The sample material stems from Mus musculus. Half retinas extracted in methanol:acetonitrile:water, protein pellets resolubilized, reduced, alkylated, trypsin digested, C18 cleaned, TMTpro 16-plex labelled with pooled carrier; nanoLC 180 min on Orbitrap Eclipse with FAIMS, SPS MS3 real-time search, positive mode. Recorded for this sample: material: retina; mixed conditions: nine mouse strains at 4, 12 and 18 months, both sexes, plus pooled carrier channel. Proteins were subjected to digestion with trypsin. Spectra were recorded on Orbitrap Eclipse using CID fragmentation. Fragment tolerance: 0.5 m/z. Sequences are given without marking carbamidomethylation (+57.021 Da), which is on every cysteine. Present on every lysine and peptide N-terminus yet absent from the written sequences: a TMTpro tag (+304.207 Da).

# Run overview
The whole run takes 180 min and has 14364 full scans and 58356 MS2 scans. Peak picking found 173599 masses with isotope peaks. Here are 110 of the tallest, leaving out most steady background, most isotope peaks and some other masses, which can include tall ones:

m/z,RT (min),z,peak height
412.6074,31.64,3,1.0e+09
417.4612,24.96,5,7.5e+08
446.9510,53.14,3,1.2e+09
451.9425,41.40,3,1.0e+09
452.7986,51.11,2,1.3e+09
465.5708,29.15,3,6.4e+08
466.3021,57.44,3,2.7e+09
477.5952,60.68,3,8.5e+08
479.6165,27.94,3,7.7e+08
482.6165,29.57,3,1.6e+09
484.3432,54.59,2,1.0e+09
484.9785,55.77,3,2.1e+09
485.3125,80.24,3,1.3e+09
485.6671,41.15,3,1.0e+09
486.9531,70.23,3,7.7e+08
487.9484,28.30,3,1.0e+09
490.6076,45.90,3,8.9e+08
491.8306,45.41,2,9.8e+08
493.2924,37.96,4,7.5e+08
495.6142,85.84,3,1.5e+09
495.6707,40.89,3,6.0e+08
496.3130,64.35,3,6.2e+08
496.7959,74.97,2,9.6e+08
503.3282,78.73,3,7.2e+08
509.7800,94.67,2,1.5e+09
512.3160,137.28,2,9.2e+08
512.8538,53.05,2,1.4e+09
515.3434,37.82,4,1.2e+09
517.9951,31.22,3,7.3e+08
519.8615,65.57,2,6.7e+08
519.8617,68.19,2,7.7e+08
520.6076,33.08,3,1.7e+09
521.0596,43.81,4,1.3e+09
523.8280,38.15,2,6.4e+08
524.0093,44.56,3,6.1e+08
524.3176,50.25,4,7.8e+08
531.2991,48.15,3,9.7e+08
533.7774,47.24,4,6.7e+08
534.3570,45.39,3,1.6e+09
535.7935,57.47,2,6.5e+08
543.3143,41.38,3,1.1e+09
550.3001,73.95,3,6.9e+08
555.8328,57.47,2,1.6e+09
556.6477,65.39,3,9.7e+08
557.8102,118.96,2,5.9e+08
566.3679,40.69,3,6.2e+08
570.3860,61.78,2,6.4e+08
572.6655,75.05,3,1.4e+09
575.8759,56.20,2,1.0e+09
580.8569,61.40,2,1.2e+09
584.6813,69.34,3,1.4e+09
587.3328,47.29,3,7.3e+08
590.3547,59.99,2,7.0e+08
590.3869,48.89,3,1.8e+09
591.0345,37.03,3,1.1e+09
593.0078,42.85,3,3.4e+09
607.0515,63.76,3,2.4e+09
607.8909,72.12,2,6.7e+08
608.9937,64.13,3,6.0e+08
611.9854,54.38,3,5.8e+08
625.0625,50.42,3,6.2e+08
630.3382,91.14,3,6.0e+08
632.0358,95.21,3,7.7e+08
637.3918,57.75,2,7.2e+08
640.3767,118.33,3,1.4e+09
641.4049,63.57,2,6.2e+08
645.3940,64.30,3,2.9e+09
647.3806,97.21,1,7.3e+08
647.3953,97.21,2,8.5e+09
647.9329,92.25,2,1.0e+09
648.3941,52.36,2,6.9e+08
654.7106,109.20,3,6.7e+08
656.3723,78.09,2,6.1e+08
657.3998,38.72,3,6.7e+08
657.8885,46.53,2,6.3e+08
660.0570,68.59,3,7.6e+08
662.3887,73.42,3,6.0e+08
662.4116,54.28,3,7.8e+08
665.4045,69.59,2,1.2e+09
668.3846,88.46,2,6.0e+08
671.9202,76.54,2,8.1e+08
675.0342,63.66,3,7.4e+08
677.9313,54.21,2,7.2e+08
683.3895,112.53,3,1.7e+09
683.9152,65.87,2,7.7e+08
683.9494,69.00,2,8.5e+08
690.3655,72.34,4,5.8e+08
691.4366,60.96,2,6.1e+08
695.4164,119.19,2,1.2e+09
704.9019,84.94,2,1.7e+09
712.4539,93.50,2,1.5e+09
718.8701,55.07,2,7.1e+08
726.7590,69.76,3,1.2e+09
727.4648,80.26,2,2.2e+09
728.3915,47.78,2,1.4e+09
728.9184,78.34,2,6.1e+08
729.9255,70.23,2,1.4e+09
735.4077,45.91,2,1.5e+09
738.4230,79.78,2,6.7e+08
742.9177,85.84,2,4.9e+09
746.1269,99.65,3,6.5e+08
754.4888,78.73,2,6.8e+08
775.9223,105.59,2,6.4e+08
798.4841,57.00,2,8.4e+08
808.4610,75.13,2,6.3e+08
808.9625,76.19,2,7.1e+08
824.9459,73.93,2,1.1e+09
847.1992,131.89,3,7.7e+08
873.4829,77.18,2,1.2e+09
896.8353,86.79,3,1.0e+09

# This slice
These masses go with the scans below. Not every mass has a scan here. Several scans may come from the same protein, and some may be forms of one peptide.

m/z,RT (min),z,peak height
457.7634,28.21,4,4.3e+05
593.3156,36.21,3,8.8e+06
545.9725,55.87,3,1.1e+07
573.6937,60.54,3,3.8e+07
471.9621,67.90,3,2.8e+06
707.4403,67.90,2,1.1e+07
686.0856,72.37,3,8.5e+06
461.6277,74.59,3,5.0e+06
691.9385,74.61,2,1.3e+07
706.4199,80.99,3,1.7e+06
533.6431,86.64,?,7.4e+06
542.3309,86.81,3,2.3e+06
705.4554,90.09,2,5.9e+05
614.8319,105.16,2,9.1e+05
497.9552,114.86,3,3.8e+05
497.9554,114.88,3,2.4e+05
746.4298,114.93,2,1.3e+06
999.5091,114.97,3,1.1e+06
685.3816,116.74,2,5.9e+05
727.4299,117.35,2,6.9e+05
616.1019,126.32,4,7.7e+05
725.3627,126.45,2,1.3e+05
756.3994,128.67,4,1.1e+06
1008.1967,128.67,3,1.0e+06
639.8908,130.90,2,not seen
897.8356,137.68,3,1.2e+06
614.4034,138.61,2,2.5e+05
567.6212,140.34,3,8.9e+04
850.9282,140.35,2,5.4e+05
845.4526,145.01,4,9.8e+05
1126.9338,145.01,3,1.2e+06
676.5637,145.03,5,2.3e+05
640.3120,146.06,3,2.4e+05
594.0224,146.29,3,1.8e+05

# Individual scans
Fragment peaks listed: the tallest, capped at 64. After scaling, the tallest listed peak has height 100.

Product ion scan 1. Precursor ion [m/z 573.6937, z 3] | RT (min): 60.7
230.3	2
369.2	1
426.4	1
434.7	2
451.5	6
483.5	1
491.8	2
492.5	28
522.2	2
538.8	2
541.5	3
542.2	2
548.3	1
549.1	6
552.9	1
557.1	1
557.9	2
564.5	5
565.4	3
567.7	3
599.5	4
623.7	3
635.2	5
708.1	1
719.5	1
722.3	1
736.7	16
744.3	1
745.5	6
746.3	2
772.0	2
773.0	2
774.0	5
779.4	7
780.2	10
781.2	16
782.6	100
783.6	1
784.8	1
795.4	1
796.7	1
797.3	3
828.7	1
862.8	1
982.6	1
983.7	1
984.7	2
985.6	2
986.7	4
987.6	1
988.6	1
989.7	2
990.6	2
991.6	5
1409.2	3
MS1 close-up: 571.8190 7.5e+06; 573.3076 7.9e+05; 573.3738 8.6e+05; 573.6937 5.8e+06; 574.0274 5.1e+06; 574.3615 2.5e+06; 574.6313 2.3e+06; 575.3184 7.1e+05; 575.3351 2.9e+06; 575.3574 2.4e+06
Proposed sequence: KMDLTAK
Confidence: near certain
Other contenders: n/a
Peak identities:
mz,ion
451.5,y1+
549.1,b4++
599.5,b5++
623.7,y3+
635.2,b6++
736.7,y4+

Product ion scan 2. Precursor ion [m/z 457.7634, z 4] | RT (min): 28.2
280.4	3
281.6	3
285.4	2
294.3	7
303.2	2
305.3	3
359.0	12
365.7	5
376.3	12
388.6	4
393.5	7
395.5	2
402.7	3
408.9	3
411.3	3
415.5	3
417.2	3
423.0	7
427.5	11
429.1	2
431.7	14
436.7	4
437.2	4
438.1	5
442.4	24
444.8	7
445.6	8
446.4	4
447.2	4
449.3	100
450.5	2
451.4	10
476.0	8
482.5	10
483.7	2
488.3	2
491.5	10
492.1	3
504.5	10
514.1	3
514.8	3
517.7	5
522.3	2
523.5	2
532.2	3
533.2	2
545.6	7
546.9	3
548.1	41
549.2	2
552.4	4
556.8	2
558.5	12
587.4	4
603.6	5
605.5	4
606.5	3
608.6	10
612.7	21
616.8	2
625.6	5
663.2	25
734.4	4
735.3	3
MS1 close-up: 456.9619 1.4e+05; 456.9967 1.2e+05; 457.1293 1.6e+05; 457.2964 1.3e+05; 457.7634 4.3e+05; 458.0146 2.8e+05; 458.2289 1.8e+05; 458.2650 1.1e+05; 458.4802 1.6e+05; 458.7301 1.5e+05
Proposed sequence: AQTELQHHQK
Confidence: near certain
Other contenders: n/a
Peak identities:
mz,ion
359.0,y3++
376.3,b1+
427.5,y4++
442.4,y8+++
451.4,y1+
491.5,y5++
504.5,b2+
548.1,y6++
605.5,b3+
612.7,y7++
663.2,y8++
734.4,b4+

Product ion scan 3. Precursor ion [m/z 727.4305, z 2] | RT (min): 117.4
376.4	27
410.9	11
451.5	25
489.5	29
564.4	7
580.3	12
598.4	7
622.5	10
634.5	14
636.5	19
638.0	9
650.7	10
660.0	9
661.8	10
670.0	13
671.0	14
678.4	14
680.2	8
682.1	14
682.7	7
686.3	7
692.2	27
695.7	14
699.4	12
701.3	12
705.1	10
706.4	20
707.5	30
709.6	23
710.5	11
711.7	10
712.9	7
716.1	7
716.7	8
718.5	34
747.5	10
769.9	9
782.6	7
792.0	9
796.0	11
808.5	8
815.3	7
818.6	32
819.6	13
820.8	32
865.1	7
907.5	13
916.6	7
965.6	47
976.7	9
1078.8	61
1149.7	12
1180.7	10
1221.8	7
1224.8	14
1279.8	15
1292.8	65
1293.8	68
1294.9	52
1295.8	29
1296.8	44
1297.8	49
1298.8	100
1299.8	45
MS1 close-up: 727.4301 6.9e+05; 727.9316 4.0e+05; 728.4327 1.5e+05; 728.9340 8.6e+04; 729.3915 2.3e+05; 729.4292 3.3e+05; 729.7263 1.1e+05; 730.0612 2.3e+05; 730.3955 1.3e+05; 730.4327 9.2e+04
Proposed sequence: ALFAISCLVR
Confidence: near certain
Other contenders: n/a
Peak identities:
mz,ion
376.4,b1+
489.5,b2+
634.5,y5+
636.5,b3+
707.5,b4+
718.5,prec-H2O++
747.5,y6+
818.6,y7+
819.6,y7+ M+1
820.8,b5+
965.6,y8+
1078.8,y9+
1180.7,b8+
1279.8,b9+

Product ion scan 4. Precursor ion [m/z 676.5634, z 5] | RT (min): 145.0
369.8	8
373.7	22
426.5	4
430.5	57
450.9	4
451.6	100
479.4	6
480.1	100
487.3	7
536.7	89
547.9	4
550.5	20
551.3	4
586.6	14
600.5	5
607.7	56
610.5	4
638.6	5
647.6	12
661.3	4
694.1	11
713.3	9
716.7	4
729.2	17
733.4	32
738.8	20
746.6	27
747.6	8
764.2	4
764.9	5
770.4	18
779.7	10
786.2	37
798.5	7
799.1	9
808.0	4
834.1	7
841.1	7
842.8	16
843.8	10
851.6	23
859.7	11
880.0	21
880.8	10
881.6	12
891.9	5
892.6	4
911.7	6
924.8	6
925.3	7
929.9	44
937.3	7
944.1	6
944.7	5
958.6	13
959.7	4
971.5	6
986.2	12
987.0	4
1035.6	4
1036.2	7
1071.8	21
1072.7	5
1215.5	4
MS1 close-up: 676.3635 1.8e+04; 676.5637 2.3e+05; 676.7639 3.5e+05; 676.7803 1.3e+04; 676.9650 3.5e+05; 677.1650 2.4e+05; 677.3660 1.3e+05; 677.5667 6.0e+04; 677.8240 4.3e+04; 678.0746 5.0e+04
Proposed sequence: AGDVVLVIPFQNPEEQDEGWLMGVK
Confidence: near certain
Other contenders: n/a
Peak identities:
mz,ion
426.5,y5++
430.5,b6++
451.6,y1+
480.1,b7++
536.7,b8++
550.5,y2+
551.3,y2+ M+1
607.7,y3+
647.6,b4+
738.8,y4+
746.6,b5+
747.6,b5+ M+1
779.7,b12++
798.5,y11++
851.6,y5+
859.7,b6+
911.7,y13++
958.6,b7+
959.7,b7+ M+1
1071.8,b8+
1072.7,b8+ M+1

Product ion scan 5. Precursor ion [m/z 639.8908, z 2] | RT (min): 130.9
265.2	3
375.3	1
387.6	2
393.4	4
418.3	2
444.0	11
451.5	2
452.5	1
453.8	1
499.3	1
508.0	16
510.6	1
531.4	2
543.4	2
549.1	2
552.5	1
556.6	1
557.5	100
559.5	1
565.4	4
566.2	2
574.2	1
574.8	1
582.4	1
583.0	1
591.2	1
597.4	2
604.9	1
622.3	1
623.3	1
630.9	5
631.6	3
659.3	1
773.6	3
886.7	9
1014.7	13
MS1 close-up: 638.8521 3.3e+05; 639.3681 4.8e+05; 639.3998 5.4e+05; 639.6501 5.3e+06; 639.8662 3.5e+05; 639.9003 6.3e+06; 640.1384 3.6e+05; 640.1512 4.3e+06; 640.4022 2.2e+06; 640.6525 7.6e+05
Proposed sequence: ILQNIQVF
Confidence: near certain
Other contenders: n/a
Peak identities:
mz,ion
265.2,y2+
393.4,y3+
630.9,prec-H2O++
773.6,b4+
886.7,b5+
1014.7,b6+

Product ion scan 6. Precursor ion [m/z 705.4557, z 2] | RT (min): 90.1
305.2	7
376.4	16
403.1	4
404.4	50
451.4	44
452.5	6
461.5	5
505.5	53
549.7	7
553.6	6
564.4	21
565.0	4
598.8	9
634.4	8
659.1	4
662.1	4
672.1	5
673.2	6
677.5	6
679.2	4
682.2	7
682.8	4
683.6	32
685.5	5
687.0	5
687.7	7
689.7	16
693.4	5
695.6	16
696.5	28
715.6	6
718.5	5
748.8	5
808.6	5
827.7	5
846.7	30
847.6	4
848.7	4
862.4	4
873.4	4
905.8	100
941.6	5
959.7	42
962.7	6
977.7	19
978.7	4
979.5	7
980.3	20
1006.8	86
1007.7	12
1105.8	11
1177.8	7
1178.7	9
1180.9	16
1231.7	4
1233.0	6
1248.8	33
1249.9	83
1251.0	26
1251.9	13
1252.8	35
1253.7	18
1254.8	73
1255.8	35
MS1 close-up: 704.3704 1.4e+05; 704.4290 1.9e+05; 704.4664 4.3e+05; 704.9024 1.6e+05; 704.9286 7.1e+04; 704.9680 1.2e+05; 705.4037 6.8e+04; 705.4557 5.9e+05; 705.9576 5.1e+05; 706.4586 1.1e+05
Proposed sequence: VTPLMIK
Confidence: toss-up
Other contenders: VTPIMLK (toss-up)
Peak identities (best match):
mz,ion
376.4,a1+
404.4,b1+
451.4,y1+
452.5,y1+ M+1
505.5,b2+
564.4,y2+
677.5,y3-H2O+
695.6,y3+
696.5,prec-H2O++
715.6,b4+
808.6,y4+
846.7,b5+
847.6,b5+ M+1
905.8,y5+
941.6,b6-H2O+
959.7,b6+
1006.8,y6+
1007.7,y6+ M+1

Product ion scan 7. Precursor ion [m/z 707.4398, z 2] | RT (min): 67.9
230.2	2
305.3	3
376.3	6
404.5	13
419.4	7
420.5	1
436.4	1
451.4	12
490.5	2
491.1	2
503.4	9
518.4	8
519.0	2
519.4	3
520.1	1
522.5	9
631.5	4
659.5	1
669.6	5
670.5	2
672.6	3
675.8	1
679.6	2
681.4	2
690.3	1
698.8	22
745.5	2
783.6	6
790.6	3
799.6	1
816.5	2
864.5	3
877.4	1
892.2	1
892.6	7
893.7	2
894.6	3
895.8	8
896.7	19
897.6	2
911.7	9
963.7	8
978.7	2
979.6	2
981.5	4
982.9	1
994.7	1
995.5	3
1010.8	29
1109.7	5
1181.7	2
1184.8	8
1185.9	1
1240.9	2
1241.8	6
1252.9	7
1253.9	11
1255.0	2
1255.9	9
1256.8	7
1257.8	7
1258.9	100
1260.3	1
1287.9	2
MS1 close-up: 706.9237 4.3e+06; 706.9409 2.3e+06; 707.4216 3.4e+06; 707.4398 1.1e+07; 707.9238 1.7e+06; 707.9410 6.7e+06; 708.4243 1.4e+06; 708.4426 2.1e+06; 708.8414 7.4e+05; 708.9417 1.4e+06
Proposed sequence: VVQNFAK
Confidence: near certain
Other contenders: n/a
Peak identities:
mz,ion
404.5,b1+
451.4,y1+
503.4,b2+
522.5,y2+
631.5,b3+
669.6,y3+
670.5,y3+ M+1
698.8,prec-H2O++
745.5,b4+
783.6,y4+
892.6,b5+
894.6,y5-NH3+
911.7,y5+
963.7,b6+
1010.8,y6+

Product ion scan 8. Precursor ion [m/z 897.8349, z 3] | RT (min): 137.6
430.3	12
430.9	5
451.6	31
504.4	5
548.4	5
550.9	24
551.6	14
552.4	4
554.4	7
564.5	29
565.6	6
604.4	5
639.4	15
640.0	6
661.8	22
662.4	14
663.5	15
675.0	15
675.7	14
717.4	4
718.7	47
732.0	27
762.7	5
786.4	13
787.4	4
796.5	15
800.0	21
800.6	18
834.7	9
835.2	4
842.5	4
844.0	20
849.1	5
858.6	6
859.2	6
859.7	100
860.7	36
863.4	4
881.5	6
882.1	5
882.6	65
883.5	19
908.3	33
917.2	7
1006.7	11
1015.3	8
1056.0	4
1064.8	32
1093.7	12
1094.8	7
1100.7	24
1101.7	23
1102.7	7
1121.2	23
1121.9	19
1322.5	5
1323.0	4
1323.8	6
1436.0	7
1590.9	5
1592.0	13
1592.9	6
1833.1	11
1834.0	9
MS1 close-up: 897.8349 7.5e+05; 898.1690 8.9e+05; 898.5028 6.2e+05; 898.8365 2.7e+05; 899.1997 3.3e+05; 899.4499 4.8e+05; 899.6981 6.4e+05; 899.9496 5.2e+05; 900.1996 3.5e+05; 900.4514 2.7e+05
Proposed sequence: GNSYGVPDDLLYSFPVVIK
Confidence: near certain
Other contenders: n/a
Peak identities:
mz,ion
451.6,y1+
564.5,y2+
565.6,y2+ M+1
661.8,b10++
663.5,y3+
718.7,b11++
762.7,y4+
800.0,b12++ or y11++
834.7,b13-H2O++
859.7,y5+
860.7,y5+ M+1
882.6,b6+
883.5,b6+ M+1
908.3,b14-H2O++
917.2,b14++
1006.7,y6+
1015.3,b16++
1064.8,b17++
1093.7,y7+
1094.8,y7+ M+1
1121.2,b18++
1436.0,b11+
1833.1,b14+
1834.0,b14+ M+1

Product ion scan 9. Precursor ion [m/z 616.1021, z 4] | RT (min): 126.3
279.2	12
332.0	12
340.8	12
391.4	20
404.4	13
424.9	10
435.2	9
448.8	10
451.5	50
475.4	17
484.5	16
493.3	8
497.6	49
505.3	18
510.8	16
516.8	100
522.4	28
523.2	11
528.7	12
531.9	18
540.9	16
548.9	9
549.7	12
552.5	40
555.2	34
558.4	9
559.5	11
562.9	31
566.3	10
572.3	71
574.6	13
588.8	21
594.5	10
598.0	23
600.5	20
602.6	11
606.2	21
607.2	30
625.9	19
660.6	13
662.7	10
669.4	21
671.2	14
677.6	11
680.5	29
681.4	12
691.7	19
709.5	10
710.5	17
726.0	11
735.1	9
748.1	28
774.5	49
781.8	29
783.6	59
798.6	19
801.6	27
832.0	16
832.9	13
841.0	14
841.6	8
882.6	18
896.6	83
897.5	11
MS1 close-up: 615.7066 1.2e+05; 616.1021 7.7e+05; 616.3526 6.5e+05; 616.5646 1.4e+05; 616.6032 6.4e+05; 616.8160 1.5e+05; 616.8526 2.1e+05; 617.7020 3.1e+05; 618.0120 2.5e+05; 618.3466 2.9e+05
Proposed sequence: VTLYDPMSGILTSVQTK
Confidence: near certain
Other contenders: n/a
Peak identities:
mz,ion
404.4,b1+
451.5,y1+
497.6,b6++
552.5,y2+
600.5,b3-H2O+
680.5,y3+
681.4,y3+ M+1
691.7,b10++
735.1,y11++
748.1,b11++
783.6,y12++
798.6,b12++
896.6,b5+
897.5,b5+ M+1

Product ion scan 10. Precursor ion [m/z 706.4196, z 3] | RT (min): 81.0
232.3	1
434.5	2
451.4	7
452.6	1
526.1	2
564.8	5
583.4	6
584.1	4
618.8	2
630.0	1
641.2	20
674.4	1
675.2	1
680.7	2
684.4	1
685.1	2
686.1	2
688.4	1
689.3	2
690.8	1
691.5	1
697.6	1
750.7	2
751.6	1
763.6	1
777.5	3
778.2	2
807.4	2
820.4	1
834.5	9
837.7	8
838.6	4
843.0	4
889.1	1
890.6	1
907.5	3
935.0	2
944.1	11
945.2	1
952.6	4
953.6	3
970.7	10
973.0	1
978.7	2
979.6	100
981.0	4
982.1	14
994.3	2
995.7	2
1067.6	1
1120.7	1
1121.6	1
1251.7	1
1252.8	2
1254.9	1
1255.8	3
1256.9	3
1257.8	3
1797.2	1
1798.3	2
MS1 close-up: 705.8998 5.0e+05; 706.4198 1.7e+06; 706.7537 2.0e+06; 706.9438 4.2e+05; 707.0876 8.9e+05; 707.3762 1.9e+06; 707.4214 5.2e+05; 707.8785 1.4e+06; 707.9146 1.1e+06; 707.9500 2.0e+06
Proposed sequence: EALKDDSWLK
Confidence: near certain
Other contenders: n/a
Peak identities:
mz,ion
451.4,y1+
452.6,y1+ M+1
583.4,b5++
641.2,b6++
777.5,b8++
837.7,y4+
838.6,y4+ M+1
952.6,y5+
953.6,y5+ M+1

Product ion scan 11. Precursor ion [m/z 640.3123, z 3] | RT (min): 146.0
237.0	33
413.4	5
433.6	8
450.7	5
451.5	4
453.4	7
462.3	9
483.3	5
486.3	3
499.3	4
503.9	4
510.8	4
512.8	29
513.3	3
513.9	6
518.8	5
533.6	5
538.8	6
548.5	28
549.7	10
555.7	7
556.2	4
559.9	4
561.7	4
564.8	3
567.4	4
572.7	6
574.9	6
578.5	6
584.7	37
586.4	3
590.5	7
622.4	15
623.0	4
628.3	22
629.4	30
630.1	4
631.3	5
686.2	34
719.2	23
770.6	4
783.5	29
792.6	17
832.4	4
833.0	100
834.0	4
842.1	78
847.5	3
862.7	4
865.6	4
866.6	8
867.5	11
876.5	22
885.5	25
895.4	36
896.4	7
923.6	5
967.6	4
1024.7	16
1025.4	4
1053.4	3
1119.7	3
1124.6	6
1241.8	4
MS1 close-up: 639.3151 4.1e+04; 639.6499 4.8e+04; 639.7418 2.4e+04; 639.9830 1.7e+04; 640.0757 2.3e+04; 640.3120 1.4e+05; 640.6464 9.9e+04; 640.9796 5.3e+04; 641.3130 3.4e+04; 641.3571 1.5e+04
Proposed sequence: DIWFGTPEGEFVSM
Confidence: very likely
Other contenders: n/a
Peak identities:
mz,ion
237.0,y2+
462.3,b5++
483.3,y4+
512.8,b6++
533.6,b2+
719.2,b10++
783.5,b11-H2O++
792.6,b11++
833.0,b12-H2O++
842.1,b12++
866.6,b4+
876.5,b13-H2O++
885.5,b13++
895.4,y8+
896.4,y8+ M+1
923.6,b5+
1024.7,b6+
1053.4,y10+

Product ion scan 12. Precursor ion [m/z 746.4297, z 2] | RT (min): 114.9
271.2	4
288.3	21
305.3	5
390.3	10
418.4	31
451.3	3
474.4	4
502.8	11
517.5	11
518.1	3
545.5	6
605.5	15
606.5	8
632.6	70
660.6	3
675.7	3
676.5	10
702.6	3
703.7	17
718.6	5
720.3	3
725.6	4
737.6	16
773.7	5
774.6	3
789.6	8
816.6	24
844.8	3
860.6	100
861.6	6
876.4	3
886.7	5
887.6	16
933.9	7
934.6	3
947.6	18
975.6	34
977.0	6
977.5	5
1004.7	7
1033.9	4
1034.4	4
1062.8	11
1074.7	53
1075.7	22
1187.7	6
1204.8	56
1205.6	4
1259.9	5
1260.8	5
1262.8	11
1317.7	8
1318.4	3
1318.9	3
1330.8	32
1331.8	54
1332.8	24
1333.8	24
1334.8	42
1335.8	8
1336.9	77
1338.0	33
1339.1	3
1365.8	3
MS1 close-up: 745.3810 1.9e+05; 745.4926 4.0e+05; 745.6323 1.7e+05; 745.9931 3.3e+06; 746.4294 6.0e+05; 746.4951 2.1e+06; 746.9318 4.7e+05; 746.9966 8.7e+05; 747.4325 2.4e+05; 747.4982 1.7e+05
Proposed sequence: LVDALMGAEIR
Confidence: near certain
Other contenders: n/a
Peak identities:
mz,ion
271.2,y2-NH3+
288.3,y2+
390.3,a1+
418.4,b1+
517.5,b2+
545.5,y5+
632.6,b3+
676.5,y6+
703.7,b4+
737.6,prec-H2O++
789.6,y7+
816.6,b5+
860.6,y8+
861.6,y8+ M+1
947.6,b6+
975.6,y9+
1004.7,b7+
1074.7,y10+
1187.7,b9-NH3+
1204.8,b9+
1205.6,b9+ M+1

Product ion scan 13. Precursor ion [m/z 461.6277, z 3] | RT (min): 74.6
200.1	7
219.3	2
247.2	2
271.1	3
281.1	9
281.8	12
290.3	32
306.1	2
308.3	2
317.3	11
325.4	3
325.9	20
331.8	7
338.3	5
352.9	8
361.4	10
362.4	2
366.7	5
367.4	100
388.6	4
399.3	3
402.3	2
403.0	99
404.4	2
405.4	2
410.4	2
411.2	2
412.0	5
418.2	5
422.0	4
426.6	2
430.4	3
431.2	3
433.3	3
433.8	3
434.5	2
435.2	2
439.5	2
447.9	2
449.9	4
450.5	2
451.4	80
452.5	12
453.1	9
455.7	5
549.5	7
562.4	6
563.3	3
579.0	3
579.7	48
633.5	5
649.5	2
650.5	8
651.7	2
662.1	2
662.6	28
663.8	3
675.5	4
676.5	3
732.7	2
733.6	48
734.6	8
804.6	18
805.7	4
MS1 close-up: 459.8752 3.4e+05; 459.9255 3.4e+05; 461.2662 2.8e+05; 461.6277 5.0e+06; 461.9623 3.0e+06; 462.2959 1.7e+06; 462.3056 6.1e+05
Proposed sequence: IMIAAQK
Confidence: near certain
Other contenders: n/a
Peak identities:
mz,ion
290.3,y2++
325.9,y3++
361.4,y4++
367.4,b4++
403.0,b5++
451.4,y1+
452.5,y1+ M+1
549.5,b2+
579.7,y2+
633.5,y3-NH3+
650.5,y3+
662.6,b3+
663.8,b3+ M+1
733.6,b4+
734.6,b4+ M+1
804.6,b5+
805.7,b5+ M+1

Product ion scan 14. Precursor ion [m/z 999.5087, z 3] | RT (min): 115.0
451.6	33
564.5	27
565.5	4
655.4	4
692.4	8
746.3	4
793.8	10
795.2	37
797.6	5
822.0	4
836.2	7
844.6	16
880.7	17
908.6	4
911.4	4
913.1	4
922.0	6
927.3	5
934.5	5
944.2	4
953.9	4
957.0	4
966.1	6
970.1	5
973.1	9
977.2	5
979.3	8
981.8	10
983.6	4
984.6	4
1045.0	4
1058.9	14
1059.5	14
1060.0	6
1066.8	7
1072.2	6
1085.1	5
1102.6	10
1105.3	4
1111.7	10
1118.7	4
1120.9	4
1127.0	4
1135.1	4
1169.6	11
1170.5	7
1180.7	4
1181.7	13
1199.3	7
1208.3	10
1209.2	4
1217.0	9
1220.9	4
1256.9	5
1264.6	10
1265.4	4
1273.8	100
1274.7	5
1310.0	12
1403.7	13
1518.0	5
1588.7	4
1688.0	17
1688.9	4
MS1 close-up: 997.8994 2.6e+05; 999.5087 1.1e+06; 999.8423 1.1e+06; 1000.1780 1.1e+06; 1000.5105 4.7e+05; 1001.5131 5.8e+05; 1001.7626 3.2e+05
Proposed sequence: YDITNEESFNAVQDWSTQIK
Confidence: near certain
Other contenders: n/a
Peak identities:
mz,ion
451.6,y1+
564.5,y2+
565.5,y2+ M+1
692.4,y3+
793.8,y4+
795.2,b11++
844.6,b12++
880.7,y5+
908.6,b13++
911.4,b5+
966.1,b14++
979.3,y14++
1059.5,b15++
1066.8,y6+
1102.6,b16++
1169.6,b7+
1170.5,b7+ M+1
1181.7,y7+
1217.0,b18++
1273.8,b19++
1310.0,y8+
1403.7,b9+
1518.0,b10+
1588.7,b11+
1688.0,b12+
1688.9,b12+ M+1

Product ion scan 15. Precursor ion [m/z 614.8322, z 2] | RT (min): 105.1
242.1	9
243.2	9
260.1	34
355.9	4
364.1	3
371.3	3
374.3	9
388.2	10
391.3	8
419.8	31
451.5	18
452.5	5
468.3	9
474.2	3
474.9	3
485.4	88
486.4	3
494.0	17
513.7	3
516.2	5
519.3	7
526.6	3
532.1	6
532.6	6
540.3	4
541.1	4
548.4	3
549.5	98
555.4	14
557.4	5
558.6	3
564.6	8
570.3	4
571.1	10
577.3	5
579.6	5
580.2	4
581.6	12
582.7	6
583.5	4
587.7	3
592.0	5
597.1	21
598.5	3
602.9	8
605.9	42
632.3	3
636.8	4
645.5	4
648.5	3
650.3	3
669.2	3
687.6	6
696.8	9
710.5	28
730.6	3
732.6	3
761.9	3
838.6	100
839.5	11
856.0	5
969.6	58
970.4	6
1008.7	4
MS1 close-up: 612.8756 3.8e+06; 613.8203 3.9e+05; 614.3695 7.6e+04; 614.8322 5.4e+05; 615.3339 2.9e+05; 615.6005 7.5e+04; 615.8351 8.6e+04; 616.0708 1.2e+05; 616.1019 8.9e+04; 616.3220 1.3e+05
Proposed sequence: YLEQMQI
Confidence: near certain
Other contenders: n/a
Peak identities:
mz,ion
242.1,y2-H2O+
243.2,y2-NH3+
260.1,y2+
374.3,y3-NH3+
391.3,y3+
468.3,b1+
519.3,y4+
581.6,b2+
582.7,b2+ M+1
605.9,prec-H2O++
648.5,y5+
710.5,b3+
838.6,b4+
839.5,b4+ M+1
969.6,b5+

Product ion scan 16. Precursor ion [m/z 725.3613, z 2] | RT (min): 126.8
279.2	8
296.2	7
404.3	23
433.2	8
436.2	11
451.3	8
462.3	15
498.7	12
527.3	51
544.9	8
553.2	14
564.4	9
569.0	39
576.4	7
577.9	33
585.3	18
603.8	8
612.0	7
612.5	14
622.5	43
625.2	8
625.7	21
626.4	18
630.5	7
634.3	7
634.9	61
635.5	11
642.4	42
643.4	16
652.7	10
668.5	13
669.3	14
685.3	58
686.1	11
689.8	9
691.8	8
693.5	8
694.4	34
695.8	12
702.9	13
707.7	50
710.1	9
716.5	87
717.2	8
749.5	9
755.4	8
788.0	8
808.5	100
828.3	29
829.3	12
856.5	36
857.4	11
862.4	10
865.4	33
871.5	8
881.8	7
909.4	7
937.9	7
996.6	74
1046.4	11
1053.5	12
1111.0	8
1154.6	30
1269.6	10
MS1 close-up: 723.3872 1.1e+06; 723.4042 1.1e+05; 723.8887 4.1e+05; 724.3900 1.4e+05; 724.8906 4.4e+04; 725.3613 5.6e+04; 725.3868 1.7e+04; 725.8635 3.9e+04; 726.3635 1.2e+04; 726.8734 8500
Proposed sequence: VFAWGMGTNY
Confidence: near certain
Other contenders: n/a
Peak identities:
mz,ion
279.2,y2-NH3+
296.2,y2+
404.3,b1+
436.2,y4-H2O+
585.3,y5+
622.5,b3+
625.2,y6-NH3+
642.4,y6+
643.4,y6+ M+1
716.5,prec-H2O++
717.2,prec-NH3++
808.5,b4+
828.3,y7+
829.3,y7+ M+1
865.4,b5+
996.6,b6+
1046.4,y9+
1053.5,b7+
1154.6,b8+

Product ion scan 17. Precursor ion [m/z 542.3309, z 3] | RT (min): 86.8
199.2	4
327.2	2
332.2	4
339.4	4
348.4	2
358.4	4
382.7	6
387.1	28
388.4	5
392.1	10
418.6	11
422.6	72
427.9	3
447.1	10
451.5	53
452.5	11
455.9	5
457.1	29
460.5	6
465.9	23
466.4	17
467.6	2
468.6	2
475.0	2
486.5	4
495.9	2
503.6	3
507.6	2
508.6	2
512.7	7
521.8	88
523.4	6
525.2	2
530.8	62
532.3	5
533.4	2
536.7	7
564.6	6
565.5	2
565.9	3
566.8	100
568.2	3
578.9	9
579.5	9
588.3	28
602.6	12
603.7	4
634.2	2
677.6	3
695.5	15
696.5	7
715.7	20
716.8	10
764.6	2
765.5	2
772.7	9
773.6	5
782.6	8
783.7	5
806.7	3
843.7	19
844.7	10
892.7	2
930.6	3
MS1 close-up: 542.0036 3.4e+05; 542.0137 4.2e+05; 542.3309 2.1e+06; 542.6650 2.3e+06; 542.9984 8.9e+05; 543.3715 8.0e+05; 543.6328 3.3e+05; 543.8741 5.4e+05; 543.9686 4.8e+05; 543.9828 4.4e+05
Proposed sequence: LALGGLTEDK
Confidence: very likely
Other contenders: n/a
Peak identities:
mz,ion
418.6,b1+
451.5,y1+
452.5,y1+ M+1
457.1,b7-H2O++
465.9,b7++
512.7,y7++
521.8,b8-H2O++
530.8,b8++
566.8,y2+
588.3,b9++
602.6,b3+
603.7,b3+ M+1
677.6,y3-H2O+
695.5,y3+
696.5,y3+ M+1

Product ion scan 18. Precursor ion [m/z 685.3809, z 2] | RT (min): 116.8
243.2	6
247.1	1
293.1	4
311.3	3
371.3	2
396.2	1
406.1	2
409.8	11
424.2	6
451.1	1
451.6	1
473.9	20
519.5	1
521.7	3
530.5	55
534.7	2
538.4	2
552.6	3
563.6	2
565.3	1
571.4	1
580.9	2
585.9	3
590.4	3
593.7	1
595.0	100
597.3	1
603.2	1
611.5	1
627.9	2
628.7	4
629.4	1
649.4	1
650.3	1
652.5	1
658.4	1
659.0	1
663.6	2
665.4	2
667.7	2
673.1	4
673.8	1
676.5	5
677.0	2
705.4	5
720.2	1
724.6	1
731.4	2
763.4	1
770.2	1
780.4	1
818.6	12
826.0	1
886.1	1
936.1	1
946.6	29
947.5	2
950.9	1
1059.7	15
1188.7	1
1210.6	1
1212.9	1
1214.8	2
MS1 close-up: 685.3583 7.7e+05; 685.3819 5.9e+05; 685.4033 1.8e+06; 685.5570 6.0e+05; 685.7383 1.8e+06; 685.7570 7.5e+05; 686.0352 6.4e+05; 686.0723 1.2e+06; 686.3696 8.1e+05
Proposed sequence: TLADLQLEY
Confidence: near certain
Other contenders: n/a
Peak identities:
mz,ion
293.1,y2-H2O+
311.3,y2+
424.2,y3+
473.9,y8-H2O++ or b6++
590.4,b3+
676.5,prec-H2O++
705.4,b4+
818.6,b5+
946.6,b6+
1059.7,b7+

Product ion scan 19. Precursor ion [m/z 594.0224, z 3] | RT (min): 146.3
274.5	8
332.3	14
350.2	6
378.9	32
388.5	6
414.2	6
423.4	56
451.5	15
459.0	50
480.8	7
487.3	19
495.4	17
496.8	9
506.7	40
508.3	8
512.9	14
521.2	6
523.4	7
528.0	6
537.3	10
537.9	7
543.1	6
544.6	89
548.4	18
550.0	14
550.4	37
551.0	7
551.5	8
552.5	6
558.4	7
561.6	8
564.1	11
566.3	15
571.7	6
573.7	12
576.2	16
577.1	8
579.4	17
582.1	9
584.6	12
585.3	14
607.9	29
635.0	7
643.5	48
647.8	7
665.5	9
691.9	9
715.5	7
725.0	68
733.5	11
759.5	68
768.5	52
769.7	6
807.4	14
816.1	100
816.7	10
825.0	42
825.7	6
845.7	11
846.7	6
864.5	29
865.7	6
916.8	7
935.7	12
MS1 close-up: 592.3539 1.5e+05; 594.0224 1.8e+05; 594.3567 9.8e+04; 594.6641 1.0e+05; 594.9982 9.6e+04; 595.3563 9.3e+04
Proposed sequence: VLVTGAAGQIAYSLL
Confidence: very likely
Other contenders: n/a
Peak identities:
mz,ion
332.3,y3+
459.0,b7++
487.3,b8++
495.4,y4+
566.3,y5+
607.9,b10++
643.5,b11++
725.0,b12++
759.5,b13-H2O++
768.5,b13++
807.4,y7+
816.1,b14-H2O++
825.0,b14++
845.7,b6+
846.7,b6+ M+1
864.5,y8+
916.8,b7+
935.7,y9+

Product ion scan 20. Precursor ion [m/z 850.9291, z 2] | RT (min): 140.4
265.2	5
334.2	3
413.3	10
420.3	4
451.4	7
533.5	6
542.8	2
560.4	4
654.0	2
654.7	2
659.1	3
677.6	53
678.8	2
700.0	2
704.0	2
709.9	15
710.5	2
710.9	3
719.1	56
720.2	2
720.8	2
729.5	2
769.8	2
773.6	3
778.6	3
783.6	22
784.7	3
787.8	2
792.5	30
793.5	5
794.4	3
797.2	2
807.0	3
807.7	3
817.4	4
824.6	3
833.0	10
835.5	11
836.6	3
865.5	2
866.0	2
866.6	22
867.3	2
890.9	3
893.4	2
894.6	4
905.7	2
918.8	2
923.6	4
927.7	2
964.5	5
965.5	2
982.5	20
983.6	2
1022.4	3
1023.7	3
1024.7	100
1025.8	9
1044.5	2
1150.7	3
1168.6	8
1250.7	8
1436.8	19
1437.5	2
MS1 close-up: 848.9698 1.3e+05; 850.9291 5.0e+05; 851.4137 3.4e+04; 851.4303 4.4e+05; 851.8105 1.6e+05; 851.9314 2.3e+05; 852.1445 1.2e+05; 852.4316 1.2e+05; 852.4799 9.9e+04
Compared with scan 11, this peptide measures about 218.07 Da lighter. Recurring here: scan 11's b2+, b4+, b5+ and b6+. Shifted by that mass: that scan's y4+ to 265.2 (y2+ here), y8+ to 677.6 (y6+ here), y10+ to 835.5 (y8+ here).
Proposed sequence: DIWFGTPEGEFV
Confidence: near certain
Other contenders: n/a
Peak identities:
mz,ion
265.2,y2+
420.3,b1+
451.4,y4+
533.5,b2+
677.6,y6+
778.6,y7+
817.4,y8-H2O+
835.5,y8+
836.6,y8+ M+1
866.6,b4+
905.7,b5-H2O+
923.6,b5+
964.5,y9-H2O+
965.5,y9-H2O+ M+1
982.5,y9+
983.6,y9+ M+1
1024.7,b6+
1025.8,b6+ M+1
1150.7,y10-H2O+
1168.6,y10+
1250.7,b8+
1436.8,b10+

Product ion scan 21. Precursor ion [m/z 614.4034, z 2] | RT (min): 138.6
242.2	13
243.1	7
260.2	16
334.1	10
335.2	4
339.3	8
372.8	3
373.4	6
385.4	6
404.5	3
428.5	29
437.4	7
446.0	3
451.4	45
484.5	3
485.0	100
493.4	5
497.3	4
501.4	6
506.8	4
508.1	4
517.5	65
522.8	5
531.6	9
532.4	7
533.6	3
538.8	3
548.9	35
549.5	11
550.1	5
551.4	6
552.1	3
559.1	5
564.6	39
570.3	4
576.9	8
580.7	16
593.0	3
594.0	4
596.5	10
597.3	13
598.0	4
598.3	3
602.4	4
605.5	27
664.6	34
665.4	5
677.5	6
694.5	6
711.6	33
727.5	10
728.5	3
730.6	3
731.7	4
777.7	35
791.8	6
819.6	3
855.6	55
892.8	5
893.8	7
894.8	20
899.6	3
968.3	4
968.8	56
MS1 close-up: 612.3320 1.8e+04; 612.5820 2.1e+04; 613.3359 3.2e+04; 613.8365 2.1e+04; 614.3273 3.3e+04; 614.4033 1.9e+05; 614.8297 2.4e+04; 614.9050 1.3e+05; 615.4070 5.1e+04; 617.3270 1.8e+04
Proposed sequence: LVPLQIQL
Confidence: very likely
Other contenders: n/a
Peak identities:
mz,ion
242.2,y2-H2O+
260.2,y2+
373.4,y3+
501.4,y4+
517.5,b2+
596.5,b3-H2O+
597.3,y5-NH3+ or b3-NH3+
605.5,prec-H2O++
694.5,y6-NH3+
711.6,y6+
727.5,b4+
728.5,b4+ M+1
855.6,b5+
968.8,b6+

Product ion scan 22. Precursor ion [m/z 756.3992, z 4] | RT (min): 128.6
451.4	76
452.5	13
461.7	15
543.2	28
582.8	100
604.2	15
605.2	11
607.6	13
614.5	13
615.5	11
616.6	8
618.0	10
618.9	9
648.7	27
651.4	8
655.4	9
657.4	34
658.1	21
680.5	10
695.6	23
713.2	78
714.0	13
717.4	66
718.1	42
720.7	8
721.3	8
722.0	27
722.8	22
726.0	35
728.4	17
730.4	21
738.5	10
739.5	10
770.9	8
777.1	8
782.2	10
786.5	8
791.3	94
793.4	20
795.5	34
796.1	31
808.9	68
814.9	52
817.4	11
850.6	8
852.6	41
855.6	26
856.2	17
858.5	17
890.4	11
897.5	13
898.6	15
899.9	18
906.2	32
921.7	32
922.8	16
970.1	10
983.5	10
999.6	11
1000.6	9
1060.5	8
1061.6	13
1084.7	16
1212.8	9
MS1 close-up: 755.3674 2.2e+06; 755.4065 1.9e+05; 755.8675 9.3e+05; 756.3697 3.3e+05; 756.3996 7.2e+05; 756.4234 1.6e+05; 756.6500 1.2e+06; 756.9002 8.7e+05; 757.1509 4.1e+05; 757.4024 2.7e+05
Proposed sequence: DFLLGAYQTEFPEGPTEQLMK
Confidence: near certain
Other contenders: n/a
Peak identities:
mz,ion
451.4,y1+
452.5,y1+ M+1
680.5,b3+
695.6,y3+
713.2,b10-H2O++
717.4,y10++
722.0,b10++
791.3,y11++
795.5,b11++
850.6,b5+
855.6,y12++
906.2,y13++
921.7,b6+
922.8,b6+ M+1
970.1,y14++
1084.7,b7+
1212.8,b8+

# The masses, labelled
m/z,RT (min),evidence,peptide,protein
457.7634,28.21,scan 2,AQTELQHHQK,Golgb1
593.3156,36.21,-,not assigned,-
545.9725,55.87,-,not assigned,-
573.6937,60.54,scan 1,KMDLTAK,Mdh1
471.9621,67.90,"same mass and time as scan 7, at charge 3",VVQNFAK,Cotl1
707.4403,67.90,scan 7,VVQNFAK,Cotl1
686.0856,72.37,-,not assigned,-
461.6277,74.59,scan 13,IMIAAQK,Cox5b
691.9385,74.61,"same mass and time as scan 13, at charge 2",IMIAAQK,Cox5b
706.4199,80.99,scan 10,EALKDDSWLK,Mdh1
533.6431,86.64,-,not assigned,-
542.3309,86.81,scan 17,LALGGLTEDK,Golgb1
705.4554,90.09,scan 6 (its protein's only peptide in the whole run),VTPLMIK (I or L uncertain),Or5p80 (or a close relative) (rests on one peptide)
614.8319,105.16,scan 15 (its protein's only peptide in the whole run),YLEQMQI,Aplp2 (rests on one peptide)
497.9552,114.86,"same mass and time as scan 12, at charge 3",LVDALMGAEIR,Hdac6
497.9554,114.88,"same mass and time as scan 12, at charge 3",LVDALMGAEIR,Hdac6
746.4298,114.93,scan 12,LVDALMGAEIR,Hdac6
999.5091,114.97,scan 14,YDITNEESFNAVQDWSTQIK,Rab3a (or a close relative)
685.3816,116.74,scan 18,TLADLQLEY,Akr1a1
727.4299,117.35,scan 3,ALFAISCLVR,Hspbp1
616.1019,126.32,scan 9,VTLYDPMSGILTSVQTK,Nedd4
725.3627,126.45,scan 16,VFAWGMGTNY,Rcc1
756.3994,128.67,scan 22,DFLLGAYQTEFPEGPTEQLMK,Ephx2
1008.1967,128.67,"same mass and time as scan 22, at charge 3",DFLLGAYQTEFPEGPTEQLMK,Ephx2
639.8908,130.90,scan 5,ILQNIQVF,Akr1a1
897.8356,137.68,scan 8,GNSYGVPDDLLYSFPVVIK,Mdh1
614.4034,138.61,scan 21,LVPLQIQL,Isoc1
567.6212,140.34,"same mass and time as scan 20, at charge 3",DIWFGTPEGEFV,Mdh1
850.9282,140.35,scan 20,DIWFGTPEGEFV,Mdh1
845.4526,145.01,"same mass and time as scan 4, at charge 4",AGDVVLVIPFQNPEEQDEGWLMGVK,Bin1
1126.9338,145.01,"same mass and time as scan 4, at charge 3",AGDVVLVIPFQNPEEQDEGWLMGVK,Bin1
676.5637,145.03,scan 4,AGDVVLVIPFQNPEEQDEGWLMGVK,Bin1
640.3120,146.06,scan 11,DIWFGTPEGEFVSM,Mdh1
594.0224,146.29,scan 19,VLVTGAAGQIAYSLL,Mdh1

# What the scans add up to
- Scans 1, 8, 10, 11, 19 and 20: 6 peptides of Malate dehydrogenase, cytoplasmic (Mdh1, P14152). These scans cover residues 7-21, 211-220, 256-269, 275-293 and 312-318 of its 334 residues.
- Scans 2 and 17: 2 peptides of Golgb1 protein (Golgb1, B2RWW2). These scans cover residues 1563-1572 and 2256-2265 of its 3238 residues.
- Scans 5 and 18: 2 peptides of Aldo-keto reductase family 1 member A1 (Akr1a1, Q9JII6). These scans cover residues 98-106 and 270-277 of its 325 residues.